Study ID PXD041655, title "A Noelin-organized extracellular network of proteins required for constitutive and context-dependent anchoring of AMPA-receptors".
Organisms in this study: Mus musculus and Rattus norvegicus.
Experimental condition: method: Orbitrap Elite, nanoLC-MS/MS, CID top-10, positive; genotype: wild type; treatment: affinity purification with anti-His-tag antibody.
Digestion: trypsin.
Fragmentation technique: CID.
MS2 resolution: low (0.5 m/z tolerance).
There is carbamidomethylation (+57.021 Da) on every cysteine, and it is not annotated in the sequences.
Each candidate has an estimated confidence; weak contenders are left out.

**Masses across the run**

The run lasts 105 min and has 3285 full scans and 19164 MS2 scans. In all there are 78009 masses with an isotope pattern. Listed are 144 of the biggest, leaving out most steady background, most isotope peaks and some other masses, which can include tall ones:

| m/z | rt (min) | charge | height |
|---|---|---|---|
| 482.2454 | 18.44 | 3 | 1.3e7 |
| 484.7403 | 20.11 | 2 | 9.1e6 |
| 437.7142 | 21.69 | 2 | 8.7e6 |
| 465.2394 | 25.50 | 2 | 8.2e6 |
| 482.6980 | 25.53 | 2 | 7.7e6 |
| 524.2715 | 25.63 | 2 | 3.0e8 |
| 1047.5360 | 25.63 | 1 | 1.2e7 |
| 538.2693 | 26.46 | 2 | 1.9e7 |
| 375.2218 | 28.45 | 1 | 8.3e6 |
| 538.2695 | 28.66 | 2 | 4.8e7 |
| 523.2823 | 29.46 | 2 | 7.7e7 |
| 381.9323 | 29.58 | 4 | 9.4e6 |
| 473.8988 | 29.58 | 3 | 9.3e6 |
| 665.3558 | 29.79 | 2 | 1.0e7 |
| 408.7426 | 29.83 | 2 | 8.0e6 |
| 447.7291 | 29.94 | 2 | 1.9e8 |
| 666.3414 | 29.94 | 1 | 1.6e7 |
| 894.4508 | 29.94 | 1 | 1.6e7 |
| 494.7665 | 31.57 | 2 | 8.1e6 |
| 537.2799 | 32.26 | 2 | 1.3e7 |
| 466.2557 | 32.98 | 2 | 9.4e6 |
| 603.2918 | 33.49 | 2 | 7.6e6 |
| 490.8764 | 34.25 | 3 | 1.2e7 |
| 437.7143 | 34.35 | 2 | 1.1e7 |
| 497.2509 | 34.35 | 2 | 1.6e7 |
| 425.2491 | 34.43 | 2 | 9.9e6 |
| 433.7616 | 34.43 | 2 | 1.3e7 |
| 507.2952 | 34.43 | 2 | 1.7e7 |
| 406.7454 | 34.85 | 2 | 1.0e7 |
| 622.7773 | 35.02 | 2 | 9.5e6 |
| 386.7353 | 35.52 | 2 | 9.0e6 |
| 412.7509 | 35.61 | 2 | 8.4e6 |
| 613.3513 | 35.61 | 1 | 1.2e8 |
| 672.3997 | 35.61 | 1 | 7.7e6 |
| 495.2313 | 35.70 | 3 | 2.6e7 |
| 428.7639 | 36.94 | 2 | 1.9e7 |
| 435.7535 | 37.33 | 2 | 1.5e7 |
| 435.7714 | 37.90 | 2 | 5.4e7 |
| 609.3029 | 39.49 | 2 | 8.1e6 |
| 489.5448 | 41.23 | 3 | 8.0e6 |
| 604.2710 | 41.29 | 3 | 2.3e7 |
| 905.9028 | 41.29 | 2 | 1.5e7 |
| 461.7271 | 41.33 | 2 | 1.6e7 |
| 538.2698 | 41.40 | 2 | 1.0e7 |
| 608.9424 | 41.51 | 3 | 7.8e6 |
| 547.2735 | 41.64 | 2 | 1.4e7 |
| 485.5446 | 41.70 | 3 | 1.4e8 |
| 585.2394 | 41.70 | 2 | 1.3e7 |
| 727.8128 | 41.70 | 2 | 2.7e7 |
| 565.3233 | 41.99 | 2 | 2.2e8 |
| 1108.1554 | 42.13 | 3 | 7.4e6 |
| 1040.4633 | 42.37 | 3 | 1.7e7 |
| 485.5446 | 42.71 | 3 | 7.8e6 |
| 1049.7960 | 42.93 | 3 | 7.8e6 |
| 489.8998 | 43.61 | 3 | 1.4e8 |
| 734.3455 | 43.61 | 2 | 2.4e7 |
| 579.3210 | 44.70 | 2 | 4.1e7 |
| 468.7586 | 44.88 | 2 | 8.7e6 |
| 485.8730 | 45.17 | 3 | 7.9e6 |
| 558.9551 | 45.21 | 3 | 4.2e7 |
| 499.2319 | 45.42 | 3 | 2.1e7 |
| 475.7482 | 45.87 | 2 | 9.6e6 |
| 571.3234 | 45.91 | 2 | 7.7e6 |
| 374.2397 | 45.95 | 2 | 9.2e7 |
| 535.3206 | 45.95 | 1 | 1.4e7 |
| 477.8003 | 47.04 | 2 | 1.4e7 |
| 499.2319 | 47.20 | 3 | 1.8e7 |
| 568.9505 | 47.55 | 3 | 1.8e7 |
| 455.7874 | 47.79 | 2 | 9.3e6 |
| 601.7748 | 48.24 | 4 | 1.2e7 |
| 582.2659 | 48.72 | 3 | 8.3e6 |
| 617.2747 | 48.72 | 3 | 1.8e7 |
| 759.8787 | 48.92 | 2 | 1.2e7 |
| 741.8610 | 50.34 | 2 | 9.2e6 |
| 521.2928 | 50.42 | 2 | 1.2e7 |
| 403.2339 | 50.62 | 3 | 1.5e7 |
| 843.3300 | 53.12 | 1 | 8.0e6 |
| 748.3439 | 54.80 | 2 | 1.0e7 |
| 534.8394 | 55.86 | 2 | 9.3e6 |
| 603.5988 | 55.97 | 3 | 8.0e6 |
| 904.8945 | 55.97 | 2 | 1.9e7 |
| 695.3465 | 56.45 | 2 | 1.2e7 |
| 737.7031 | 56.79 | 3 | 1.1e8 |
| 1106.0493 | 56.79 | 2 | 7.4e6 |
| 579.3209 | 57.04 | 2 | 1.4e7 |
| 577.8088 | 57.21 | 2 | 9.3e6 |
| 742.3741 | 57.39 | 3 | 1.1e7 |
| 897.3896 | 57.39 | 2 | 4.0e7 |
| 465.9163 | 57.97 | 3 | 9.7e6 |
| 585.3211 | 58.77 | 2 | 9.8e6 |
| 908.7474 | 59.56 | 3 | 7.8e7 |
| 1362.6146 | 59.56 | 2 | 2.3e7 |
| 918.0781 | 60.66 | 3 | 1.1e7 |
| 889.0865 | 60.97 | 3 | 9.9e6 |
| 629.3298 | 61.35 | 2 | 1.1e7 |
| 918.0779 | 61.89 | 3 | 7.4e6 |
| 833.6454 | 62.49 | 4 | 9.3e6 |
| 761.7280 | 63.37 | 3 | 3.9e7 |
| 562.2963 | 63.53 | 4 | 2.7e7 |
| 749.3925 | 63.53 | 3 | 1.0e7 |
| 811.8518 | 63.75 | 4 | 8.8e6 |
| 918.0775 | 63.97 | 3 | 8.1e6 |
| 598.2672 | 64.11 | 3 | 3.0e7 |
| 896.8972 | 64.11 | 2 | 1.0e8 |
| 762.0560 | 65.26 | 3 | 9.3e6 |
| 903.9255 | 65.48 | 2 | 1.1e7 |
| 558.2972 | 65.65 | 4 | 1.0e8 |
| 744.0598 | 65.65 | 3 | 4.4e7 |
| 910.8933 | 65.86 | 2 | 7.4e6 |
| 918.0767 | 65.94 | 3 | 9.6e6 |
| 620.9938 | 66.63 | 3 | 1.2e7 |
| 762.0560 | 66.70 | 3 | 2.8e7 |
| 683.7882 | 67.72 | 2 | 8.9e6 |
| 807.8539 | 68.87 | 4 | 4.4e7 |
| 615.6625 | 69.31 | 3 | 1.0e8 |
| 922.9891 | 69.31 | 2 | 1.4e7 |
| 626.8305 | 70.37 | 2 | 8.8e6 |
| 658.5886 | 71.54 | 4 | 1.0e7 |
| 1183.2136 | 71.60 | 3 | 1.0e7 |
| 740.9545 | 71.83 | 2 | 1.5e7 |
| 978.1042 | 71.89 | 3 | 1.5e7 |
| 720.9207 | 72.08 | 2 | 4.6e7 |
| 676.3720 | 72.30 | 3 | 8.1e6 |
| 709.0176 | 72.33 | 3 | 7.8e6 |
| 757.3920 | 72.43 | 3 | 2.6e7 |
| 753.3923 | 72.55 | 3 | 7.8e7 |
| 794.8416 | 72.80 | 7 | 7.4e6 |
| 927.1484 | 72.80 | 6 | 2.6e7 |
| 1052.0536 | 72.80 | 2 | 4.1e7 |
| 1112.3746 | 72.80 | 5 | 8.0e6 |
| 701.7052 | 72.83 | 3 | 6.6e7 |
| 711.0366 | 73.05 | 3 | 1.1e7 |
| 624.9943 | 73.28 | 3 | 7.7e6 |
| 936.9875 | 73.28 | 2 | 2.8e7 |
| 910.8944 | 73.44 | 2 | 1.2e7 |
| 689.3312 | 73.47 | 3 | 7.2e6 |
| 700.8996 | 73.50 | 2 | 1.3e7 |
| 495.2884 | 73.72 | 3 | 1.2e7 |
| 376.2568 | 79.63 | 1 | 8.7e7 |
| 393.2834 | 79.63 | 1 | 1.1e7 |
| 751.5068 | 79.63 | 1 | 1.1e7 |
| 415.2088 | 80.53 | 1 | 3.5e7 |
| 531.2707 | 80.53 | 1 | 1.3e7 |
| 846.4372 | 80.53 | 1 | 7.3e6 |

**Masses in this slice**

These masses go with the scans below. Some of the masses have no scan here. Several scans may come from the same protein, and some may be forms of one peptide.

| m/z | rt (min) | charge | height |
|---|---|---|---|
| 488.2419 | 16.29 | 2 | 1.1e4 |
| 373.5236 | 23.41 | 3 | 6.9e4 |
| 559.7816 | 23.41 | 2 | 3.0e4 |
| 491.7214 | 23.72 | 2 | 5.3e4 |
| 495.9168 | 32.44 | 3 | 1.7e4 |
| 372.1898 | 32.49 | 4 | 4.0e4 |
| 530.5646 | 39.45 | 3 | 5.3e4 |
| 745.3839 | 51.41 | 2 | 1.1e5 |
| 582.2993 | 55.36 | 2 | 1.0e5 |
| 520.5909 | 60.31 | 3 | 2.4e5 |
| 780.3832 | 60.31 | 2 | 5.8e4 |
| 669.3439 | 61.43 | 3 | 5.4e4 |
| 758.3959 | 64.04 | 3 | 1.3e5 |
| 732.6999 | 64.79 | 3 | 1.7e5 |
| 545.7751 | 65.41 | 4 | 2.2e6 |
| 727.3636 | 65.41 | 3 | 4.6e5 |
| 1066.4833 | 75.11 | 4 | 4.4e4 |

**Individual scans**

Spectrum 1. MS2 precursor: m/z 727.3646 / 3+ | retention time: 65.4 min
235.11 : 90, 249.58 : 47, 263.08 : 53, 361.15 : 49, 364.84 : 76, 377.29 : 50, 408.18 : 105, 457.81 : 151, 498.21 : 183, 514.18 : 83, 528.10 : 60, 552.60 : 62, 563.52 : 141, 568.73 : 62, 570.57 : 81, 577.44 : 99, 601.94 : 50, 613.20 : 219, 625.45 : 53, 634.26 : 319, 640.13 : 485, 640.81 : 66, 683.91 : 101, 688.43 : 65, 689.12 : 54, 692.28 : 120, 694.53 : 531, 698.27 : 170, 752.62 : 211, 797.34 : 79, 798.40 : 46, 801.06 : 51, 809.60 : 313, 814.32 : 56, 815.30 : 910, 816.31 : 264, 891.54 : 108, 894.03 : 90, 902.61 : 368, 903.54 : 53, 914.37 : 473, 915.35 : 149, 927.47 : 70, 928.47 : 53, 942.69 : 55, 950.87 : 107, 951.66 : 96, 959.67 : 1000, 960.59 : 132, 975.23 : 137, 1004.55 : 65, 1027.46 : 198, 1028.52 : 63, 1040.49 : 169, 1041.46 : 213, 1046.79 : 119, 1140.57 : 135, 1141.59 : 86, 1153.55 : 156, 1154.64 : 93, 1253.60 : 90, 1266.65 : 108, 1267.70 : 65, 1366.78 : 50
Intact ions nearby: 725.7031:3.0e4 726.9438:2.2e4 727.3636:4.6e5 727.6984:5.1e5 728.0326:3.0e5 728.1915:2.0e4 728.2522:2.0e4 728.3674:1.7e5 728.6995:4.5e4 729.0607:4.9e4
Assignment: VYNWNHIILLVSDDHEGR 0.99
Source protein: Glutamate receptor ionotropic, NMDA 1 (Grin1, P35438)
Ion assignments: {"a2+": 235.11, "y4++": 249.58, "b2+": 263.08, "y3+": 361.15, "y6++": 364.84, "b3+": 377.29, "y7++ or b6++": 408.18, "y8++": 457.81, "y4+": 498.21, "y9++": 514.18, "y10++": 570.57, "b9++": 577.44, "y5+": 613.20, "b10++": 634.26, "y16+++": 640.13, "y17+++": 694.53, "y13++": 752.62, "y14++": 809.60, "b6+": 814.32, "y7+": 815.30, "y7+ isotope": 816.31, "y15++": 902.61, "y8+": 914.37, "y8+ isotope": 915.35, "b7+": 927.47, "b7+ isotope": 928.47, "y16++": 959.67, "b16++": 975.23, "y9+": 1027.46, "y9+ isotope": 1028.52, "b8+": 1040.49, "y17++": 1041.46, "y10+": 1140.57, "y10+ isotope": 1141.59, "b9+": 1153.55, "b9+ isotope": 1154.64, "y11+": 1253.60, "b10+": 1266.65, "b10+ isotope": 1267.70, "y12+": 1366.78}

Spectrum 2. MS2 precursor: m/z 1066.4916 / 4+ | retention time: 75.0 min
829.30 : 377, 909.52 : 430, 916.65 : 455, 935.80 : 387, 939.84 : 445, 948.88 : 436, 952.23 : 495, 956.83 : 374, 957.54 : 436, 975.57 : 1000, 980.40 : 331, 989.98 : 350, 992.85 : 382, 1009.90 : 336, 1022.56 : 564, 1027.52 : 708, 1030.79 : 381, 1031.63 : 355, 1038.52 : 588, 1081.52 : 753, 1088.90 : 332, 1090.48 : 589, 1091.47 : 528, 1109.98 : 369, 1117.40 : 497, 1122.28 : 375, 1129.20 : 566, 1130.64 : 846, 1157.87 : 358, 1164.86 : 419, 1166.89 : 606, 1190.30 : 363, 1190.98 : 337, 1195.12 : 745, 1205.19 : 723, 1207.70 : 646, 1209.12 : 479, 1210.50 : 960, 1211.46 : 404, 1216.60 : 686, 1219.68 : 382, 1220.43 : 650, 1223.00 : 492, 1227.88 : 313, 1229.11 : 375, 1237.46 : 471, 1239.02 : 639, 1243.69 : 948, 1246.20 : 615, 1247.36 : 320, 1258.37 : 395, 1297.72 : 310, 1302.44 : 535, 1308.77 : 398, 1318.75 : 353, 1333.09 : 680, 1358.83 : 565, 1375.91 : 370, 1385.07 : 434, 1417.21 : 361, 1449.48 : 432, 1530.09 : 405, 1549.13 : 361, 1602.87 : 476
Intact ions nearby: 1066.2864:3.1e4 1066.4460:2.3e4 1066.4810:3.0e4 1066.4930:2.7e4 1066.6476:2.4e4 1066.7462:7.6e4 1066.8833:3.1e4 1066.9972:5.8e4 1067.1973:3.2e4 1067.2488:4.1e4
Assignment: SFSDCEPDDN[+0.9840]HLSIVTLEEAPFVIVEDIDPLTETCVR 0.45; SFSDCEPDDNHLSIVTLEEAPFVIVEDIDPLTETCVR selected as M+1 0.05; something unlisted 0.50
A deamidated peptide is hard to tell from a heavier isotope of the unmodified one.
Source protein: Glutamate receptor ionotropic, NMDA 2A (Grin2a, P35436), if the peptide is right
Ion assignments, assuming the first: {"y8+": 975.57, "y9+": 1090.48, "y20++": 1166.89, "y21++ or y32+++": 1223.00, "y11+": 1318.75}

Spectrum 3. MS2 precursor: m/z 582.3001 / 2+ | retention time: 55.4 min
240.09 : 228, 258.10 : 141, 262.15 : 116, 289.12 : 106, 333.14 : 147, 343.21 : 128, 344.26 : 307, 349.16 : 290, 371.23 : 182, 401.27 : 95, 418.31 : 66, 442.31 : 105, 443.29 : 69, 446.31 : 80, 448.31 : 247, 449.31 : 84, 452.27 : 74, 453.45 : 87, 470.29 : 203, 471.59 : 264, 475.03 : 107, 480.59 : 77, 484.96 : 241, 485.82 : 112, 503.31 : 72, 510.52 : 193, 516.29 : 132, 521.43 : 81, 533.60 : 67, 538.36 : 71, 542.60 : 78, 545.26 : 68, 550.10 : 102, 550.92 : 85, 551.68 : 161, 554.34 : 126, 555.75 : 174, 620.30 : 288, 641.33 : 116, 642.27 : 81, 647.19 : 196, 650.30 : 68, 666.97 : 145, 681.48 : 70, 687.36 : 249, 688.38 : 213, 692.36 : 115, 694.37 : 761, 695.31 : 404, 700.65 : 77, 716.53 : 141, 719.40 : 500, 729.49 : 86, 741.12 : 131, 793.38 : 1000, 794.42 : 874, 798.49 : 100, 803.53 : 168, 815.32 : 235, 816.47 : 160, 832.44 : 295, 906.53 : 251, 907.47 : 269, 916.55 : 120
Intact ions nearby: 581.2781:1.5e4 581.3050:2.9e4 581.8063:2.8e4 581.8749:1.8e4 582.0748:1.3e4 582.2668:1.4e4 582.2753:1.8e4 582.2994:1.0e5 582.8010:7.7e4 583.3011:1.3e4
Assignment: GSLIVDMVSDK 0.99
Source protein: Glutamate receptor ionotropic, NMDA 2A (Grin2a, P35436)
Ion assignments: {"b3-H2O+": 240.09, "b3+": 258.10, "y2+": 262.15, "a4+": 343.21, "y3+": 349.16, "b4+": 371.23, "y4+": 448.31, "y4+ isotope": 449.31, "b5-H2O+": 452.27, "b5+": 470.29, "y9++": 510.52, "y6+": 694.37, "y6+ isotope": 695.31, "y7+": 793.38, "y8+": 906.53}

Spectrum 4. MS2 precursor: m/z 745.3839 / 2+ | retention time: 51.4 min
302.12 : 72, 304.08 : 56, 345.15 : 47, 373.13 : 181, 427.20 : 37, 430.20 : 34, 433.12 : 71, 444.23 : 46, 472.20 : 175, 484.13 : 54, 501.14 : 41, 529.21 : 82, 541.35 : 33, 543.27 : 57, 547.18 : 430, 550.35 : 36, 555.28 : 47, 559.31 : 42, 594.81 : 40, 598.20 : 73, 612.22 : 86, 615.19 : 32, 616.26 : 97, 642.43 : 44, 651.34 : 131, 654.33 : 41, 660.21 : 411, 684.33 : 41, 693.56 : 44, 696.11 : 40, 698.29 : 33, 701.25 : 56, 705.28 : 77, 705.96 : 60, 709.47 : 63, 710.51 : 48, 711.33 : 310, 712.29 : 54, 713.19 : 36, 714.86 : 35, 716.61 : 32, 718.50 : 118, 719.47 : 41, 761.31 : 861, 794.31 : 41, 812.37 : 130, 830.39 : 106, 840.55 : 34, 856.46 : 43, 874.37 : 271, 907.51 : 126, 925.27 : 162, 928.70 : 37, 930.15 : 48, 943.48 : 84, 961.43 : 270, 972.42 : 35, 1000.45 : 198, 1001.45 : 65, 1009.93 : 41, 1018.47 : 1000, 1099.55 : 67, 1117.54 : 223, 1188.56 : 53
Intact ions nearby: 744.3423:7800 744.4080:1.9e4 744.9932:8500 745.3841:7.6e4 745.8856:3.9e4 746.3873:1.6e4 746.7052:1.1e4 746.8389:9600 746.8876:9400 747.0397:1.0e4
Assignment: AVMAVGSLTINEER 0.99
Source protein: Glutamate receptor ionotropic, NMDA 2A (Grin2a, P35436)
Ion assignments: {"b3+": 302.12, "y2+": 304.08, "a4+": 345.15, "b4+": 373.13, "y3+": 433.12, "a5+": 444.23, "b5+": 472.20, "b6+": 529.21, "y4+": 547.18, "y10++": 559.31, "y11++": 594.81, "b7-H2O+": 598.20, "b7+": 616.26, "y12-H2O++": 651.34, "y5+": 660.21, "b8-H2O+": 711.33, "b8-H2O+ isotope": 712.29, "y6+": 761.31, "b9-H2O+": 812.37, "b9+": 830.39, "y7-H2O+": 856.46, "y7+": 874.37, "b10+": 943.48, "y8+": 961.43, "y9-H2O+": 1000.45, "y9+": 1018.47, "y10-H2O+": 1099.55, "y10+": 1117.54, "y11+": 1188.56}

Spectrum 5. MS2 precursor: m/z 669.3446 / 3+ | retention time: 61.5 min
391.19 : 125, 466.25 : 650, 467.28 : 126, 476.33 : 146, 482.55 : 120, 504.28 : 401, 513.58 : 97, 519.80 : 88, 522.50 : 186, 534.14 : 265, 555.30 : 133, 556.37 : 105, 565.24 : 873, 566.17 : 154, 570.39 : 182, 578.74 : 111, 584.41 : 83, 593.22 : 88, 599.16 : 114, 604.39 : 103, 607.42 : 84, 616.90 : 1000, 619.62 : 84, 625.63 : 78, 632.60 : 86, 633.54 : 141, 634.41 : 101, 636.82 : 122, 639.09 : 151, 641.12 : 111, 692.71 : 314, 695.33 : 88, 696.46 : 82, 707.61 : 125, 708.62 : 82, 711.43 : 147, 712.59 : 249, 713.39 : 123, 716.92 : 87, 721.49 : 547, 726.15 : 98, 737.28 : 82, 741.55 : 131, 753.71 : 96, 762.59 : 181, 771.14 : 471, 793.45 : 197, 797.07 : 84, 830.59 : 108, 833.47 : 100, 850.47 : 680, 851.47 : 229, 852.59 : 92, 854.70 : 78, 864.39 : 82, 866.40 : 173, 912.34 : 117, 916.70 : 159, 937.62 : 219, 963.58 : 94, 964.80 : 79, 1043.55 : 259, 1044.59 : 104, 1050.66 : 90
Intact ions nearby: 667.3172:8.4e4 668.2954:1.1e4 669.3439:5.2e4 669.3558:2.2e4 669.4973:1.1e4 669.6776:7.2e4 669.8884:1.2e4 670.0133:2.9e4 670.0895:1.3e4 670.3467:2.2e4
Assignment: KVNNVWNGMIGEVVYQR 0.99
Source protein: Glutamate receptor ionotropic, NMDA 2A (Grin2a, P35436)
Ion assignments: {"y3+": 466.25, "y3+ isotope": 467.28, "y8++": 482.55, "b9++": 522.50, "b5+": 555.30, "y4+": 565.24, "y4+ isotope": 566.17, "b10++": 578.74, "b11++": 607.42, "y11++": 633.54, "b13++": 721.49, "b14++": 771.14, "y6+": 793.45, "y7+": 850.47, "y7+ isotope": 851.47, "b16++": 916.70, "y8+": 963.58, "b9+": 1043.55, "b9+ isotope": 1044.59}

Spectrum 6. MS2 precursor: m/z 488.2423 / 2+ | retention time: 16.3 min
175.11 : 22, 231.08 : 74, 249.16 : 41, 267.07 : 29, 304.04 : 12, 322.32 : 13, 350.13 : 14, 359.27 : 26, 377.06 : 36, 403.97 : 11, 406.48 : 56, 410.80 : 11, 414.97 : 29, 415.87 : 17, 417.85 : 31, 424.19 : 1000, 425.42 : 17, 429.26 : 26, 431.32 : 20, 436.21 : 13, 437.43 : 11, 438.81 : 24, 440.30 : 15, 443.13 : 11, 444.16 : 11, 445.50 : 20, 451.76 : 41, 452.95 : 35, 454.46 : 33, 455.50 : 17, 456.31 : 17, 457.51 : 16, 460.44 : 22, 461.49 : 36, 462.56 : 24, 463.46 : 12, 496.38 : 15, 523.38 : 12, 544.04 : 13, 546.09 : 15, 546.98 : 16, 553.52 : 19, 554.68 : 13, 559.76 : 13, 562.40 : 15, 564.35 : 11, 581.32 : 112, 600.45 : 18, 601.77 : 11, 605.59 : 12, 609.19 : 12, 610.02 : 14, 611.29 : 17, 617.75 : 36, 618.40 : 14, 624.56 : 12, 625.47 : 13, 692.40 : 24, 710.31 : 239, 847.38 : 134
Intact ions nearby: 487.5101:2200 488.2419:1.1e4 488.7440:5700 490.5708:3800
Assignment: KHEQMFR 0.99
Source protein: Glutamate receptor ionotropic, NMDA 1 (Grin1, P35438)
Ion assignments: {"y1+": 175.11, "b2-NH3+": 249.16, "b3-H2O+": 377.06, "y6++": 424.19, "y4+": 581.32, "y5-H2O+": 692.40, "y5+": 710.31, "y6+": 847.38}

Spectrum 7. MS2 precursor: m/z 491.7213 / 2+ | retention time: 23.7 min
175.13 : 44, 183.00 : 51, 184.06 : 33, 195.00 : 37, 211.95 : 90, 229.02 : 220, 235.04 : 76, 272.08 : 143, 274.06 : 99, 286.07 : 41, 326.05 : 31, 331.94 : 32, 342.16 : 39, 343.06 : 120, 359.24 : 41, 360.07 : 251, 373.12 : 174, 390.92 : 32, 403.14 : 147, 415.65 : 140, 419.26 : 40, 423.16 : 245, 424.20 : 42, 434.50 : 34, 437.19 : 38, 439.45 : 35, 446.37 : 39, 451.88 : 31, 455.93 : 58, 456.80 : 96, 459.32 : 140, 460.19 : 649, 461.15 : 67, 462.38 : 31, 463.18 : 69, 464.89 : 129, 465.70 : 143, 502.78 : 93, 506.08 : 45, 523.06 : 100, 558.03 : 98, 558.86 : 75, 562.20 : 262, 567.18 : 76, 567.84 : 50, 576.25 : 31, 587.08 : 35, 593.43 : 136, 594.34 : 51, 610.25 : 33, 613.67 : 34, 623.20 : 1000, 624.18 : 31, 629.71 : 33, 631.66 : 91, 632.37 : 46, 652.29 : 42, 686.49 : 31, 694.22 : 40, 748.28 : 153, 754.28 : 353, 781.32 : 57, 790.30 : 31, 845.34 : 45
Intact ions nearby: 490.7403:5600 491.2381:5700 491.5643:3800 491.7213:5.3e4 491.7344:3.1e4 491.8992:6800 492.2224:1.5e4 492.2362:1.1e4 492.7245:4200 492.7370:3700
Assignment: NNMYSTPR 0.99
Source protein: Glutamate receptor ionotropic, NMDA 2A (Grin2a, P35436)
Ion assignments: {"y1+": 175.13, "b2-NH3+": 211.95, "b2+": 229.02, "y2+": 272.08, "b3-NH3+": 343.06, "b3+": 360.07, "y3+": 373.12, "y4+": 460.19, "y4+ isotope": 461.15, "b4-NH3+": 506.08, "b4+": 523.06, "b5+": 610.25, "y5+": 623.20, "y5+ isotope": 624.18, "b6-NH3+": 694.22, "y6+": 754.28, "b7-H2O+": 790.30}

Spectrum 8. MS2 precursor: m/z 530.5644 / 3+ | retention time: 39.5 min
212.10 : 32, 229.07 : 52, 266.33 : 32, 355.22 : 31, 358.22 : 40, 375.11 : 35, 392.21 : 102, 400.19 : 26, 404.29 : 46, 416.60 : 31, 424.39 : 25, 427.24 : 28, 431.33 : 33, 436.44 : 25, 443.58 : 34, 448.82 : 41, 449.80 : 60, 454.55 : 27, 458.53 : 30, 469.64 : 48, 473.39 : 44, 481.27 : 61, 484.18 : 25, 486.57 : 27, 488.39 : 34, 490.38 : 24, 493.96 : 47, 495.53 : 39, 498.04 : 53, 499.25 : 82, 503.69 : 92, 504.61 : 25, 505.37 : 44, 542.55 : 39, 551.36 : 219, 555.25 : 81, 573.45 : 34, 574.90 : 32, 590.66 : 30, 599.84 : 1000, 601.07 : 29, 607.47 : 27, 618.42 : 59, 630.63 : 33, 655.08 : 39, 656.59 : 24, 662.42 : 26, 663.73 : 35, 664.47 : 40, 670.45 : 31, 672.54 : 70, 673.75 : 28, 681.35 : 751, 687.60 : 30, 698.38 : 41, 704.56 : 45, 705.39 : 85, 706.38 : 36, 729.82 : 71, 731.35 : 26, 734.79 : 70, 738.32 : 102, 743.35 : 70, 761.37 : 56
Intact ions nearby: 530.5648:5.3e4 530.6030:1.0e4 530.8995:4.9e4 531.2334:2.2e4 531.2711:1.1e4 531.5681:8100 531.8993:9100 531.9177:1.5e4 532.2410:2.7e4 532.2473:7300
Assignment: NNYPYMHQYMTK 0.99
Source protein: Glutamate receptor ionotropic, NMDA 2A (Grin2a, P35436)
Ion assignments: {"b2+": 229.07, "b3+ or b6++": 392.21, "y8++": 551.36, "y9++": 599.84, "y5+": 670.45, "y10++": 681.35, "y11++": 738.32}

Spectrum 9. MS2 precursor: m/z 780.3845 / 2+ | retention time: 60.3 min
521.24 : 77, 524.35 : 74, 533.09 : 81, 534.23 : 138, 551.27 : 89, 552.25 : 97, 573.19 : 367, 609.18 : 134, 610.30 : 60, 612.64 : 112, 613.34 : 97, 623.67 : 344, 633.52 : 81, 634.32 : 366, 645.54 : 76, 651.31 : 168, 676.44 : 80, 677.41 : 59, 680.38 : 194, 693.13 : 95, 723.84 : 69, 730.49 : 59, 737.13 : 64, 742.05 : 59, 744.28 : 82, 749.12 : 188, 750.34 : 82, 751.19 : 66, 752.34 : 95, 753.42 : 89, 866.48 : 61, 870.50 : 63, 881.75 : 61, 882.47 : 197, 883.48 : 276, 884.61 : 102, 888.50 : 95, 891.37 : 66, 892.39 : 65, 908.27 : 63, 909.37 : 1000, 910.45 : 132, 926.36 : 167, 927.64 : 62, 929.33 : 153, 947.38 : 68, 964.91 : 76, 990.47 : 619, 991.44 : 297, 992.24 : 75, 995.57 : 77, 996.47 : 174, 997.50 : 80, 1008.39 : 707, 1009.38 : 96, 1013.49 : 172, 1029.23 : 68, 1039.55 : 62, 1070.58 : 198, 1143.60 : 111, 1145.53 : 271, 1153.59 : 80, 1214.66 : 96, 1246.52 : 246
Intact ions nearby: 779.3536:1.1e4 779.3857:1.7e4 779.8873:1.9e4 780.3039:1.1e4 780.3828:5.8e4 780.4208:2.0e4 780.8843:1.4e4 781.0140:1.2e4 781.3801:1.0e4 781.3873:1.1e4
Assignment: SLITHVCDLMSGAR 0.99
Source protein: Glutamate receptor ionotropic, NMDA 2A (Grin2a, P35436)
Ion assignments: {"y5+": 521.24, "a5+": 524.35, "b5-H2O+": 534.23, "b5+": 552.25, "y10++": 573.19, "y11++": 623.67, "y6+": 634.32, "b6+": 651.31, "y12++": 680.38, "y8-H2O+": 891.37, "y8+": 909.37, "y8+ isotope": 910.45, "b8+": 926.36, "y9+": 1008.39, "y9+ isotope": 1009.38, "b9+": 1039.55, "y10+": 1145.53, "y11+": 1246.52}

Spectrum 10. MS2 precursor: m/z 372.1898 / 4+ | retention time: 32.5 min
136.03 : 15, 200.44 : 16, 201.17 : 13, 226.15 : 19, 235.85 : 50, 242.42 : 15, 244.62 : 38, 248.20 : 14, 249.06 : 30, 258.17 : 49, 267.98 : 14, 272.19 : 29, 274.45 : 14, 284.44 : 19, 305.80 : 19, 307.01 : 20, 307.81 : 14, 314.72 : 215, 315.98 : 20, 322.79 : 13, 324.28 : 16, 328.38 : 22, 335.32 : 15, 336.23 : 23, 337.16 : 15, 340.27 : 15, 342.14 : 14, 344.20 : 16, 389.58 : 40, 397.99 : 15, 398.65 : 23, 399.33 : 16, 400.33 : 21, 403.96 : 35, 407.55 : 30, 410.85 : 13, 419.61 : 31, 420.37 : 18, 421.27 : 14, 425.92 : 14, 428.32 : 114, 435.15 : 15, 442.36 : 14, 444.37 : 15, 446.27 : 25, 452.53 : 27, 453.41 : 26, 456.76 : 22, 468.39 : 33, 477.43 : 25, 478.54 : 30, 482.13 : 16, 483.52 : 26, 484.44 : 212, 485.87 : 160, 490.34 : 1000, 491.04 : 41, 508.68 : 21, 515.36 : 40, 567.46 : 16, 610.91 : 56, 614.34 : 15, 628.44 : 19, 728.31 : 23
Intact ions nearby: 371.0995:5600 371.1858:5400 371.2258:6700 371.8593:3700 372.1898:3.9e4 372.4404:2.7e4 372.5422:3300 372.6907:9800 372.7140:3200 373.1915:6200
Assignment: QHSYDNILDKPR 0.99
Source protein: Glutamate receptor ionotropic, NMDA 2A (Grin2a, P35436)
Ion assignments: {"y2+": 272.19, "y5++": 314.72, "y3+": 400.33, "y7++": 428.32, "y8++": 485.87, "y4+": 515.36, "y10++": 610.91}

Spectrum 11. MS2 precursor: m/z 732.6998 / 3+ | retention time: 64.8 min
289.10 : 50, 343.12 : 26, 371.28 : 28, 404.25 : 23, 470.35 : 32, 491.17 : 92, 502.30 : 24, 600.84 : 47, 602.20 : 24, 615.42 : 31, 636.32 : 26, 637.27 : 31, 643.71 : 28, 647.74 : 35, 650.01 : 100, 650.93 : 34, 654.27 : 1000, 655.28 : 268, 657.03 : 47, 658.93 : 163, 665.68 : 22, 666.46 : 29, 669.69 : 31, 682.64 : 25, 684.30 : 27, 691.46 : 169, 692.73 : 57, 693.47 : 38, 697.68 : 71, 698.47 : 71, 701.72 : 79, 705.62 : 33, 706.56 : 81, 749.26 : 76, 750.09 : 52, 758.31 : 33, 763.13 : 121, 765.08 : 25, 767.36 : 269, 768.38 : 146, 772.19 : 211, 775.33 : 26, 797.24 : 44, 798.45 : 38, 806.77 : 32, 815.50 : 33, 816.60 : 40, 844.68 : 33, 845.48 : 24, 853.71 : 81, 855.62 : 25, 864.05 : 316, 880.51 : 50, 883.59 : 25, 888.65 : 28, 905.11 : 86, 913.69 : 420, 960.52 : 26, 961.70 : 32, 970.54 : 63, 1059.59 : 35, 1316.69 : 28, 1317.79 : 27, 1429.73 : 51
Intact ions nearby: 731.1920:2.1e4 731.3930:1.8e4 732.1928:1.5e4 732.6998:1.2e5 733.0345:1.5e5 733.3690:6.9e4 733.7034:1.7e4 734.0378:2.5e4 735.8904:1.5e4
Assignment: GSLIVDMVSDKGNLIYSDNR 0.99
Source protein: Glutamate receptor ionotropic, NMDA 2A (Grin2a, P35436)
Ion assignments: {"y2+": 289.10, "b4+": 371.28, "y3+": 404.25, "b5+": 470.35, "y4+": 491.17, "y5-H2O+": 636.32, "y5-NH3+": 637.27, "y11++": 647.74, "b13-H2O++": 650.01, "y5+": 654.27, "y5+ isotope": 655.28, "b13++": 658.93, "y12++": 691.46, "b14-H2O++": 706.56, "y6-H2O+": 749.26, "b15-H2O++": 763.13, "y6+": 767.36, "y6+ isotope": 768.38, "b15++": 772.19, "b8+": 815.50, "b16++": 853.71, "y15++": 864.05, "y7+": 880.51, "y16++": 913.69, "b13+": 1316.69, "b13+ isotope": 1317.79, "b14+": 1429.73}

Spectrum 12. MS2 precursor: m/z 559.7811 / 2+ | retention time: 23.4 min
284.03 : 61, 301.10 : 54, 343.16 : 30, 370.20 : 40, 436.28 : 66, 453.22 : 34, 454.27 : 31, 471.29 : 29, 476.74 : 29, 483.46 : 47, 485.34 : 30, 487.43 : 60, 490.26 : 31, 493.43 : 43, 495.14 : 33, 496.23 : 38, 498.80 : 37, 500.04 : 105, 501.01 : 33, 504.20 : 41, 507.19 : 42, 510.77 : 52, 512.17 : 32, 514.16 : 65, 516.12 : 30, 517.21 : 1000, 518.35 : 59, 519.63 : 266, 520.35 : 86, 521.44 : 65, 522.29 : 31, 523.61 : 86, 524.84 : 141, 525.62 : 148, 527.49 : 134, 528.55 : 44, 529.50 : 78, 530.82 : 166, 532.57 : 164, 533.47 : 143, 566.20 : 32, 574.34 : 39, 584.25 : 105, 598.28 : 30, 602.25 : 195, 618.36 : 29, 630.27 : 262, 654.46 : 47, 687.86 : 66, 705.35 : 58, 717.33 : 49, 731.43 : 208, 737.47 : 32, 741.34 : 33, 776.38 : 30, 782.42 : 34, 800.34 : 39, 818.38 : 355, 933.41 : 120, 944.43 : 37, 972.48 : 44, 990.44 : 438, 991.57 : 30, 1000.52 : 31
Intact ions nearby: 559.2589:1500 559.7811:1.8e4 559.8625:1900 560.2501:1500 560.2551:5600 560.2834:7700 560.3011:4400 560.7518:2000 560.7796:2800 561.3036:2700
Assignment: KGDSTLPMNR 0.99
Source protein: Glutamate receptor ionotropic, NMDA 2A (Grin2a, P35436)
Ion assignments: {"b3-NH3+": 284.03, "b3+": 301.10, "b4-H2O+": 370.20, "y4+": 517.21, "y4+ isotope": 518.35, "b6-H2O+": 584.25, "b6+": 602.25, "y5+": 630.27, "y6+": 731.43, "y7-H2O+": 800.34, "y7+": 818.38, "y8+": 933.41, "b9+": 944.43, "y9-H2O+": 972.48, "y9+": 990.44, "y9+ isotope": 991.57}

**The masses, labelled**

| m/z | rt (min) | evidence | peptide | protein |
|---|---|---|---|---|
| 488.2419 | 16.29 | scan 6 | KHEQMFR | Grin1 |
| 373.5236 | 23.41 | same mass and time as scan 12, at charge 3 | KGDSTLPMNR | Grin2a |
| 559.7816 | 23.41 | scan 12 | KGDSTLPMNR | Grin2a |
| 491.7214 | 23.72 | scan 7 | NNMYSTPR | Grin2a |
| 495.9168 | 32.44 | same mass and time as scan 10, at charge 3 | QHSYDNILDKPR | Grin2a |
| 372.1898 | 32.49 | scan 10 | QHSYDNILDKPR | Grin2a |
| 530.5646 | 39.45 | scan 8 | NNYPYMHQYMTK | Grin2a |
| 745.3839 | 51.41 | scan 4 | AVMAVGSLTINEER | Grin2a |
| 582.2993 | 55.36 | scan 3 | GSLIVDMVSDK | Grin2a |
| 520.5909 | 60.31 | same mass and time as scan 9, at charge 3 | SLITHVCDLMSGAR | Grin2a |
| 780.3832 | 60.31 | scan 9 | SLITHVCDLMSGAR | Grin2a |
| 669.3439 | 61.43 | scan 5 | KVNNVWNGMIGEVVYQR | Grin2a |
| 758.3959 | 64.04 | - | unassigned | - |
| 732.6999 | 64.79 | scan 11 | GSLIVDMVSDKGNLIYSDNR | Grin2a |
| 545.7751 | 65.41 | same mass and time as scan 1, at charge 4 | VYNWNHIILLVSDDHEGR | Grin1 |
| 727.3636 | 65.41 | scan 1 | VYNWNHIILLVSDDHEGR | Grin1 |
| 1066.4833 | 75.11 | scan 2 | SFSDCEPDDN[+0.9840]HLSIVTLEEAPFVIVEDIDPLTETCVR (only a guess) | Grin2a, if the peptide is right |

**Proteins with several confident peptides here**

- Scans 1 and 6: 2 peptides of Glutamate receptor ionotropic, NMDA 1 (Grin1, P35438). These scans cover residues 37-43 and 157-174 of its 938 residues.
- Scans 3, 4, 5, 7, 8, 9, 10, 11 and 12: 9 peptides of Glutamate receptor ionotropic, NMDA 2A (Grin2a, P35436). These scans cover residues 81-94, 488-518, 696-707, 928-947, 1160-1169, 1289-1300 and 1436-1443 of its 1464 residues. Scan 2 may belong here too.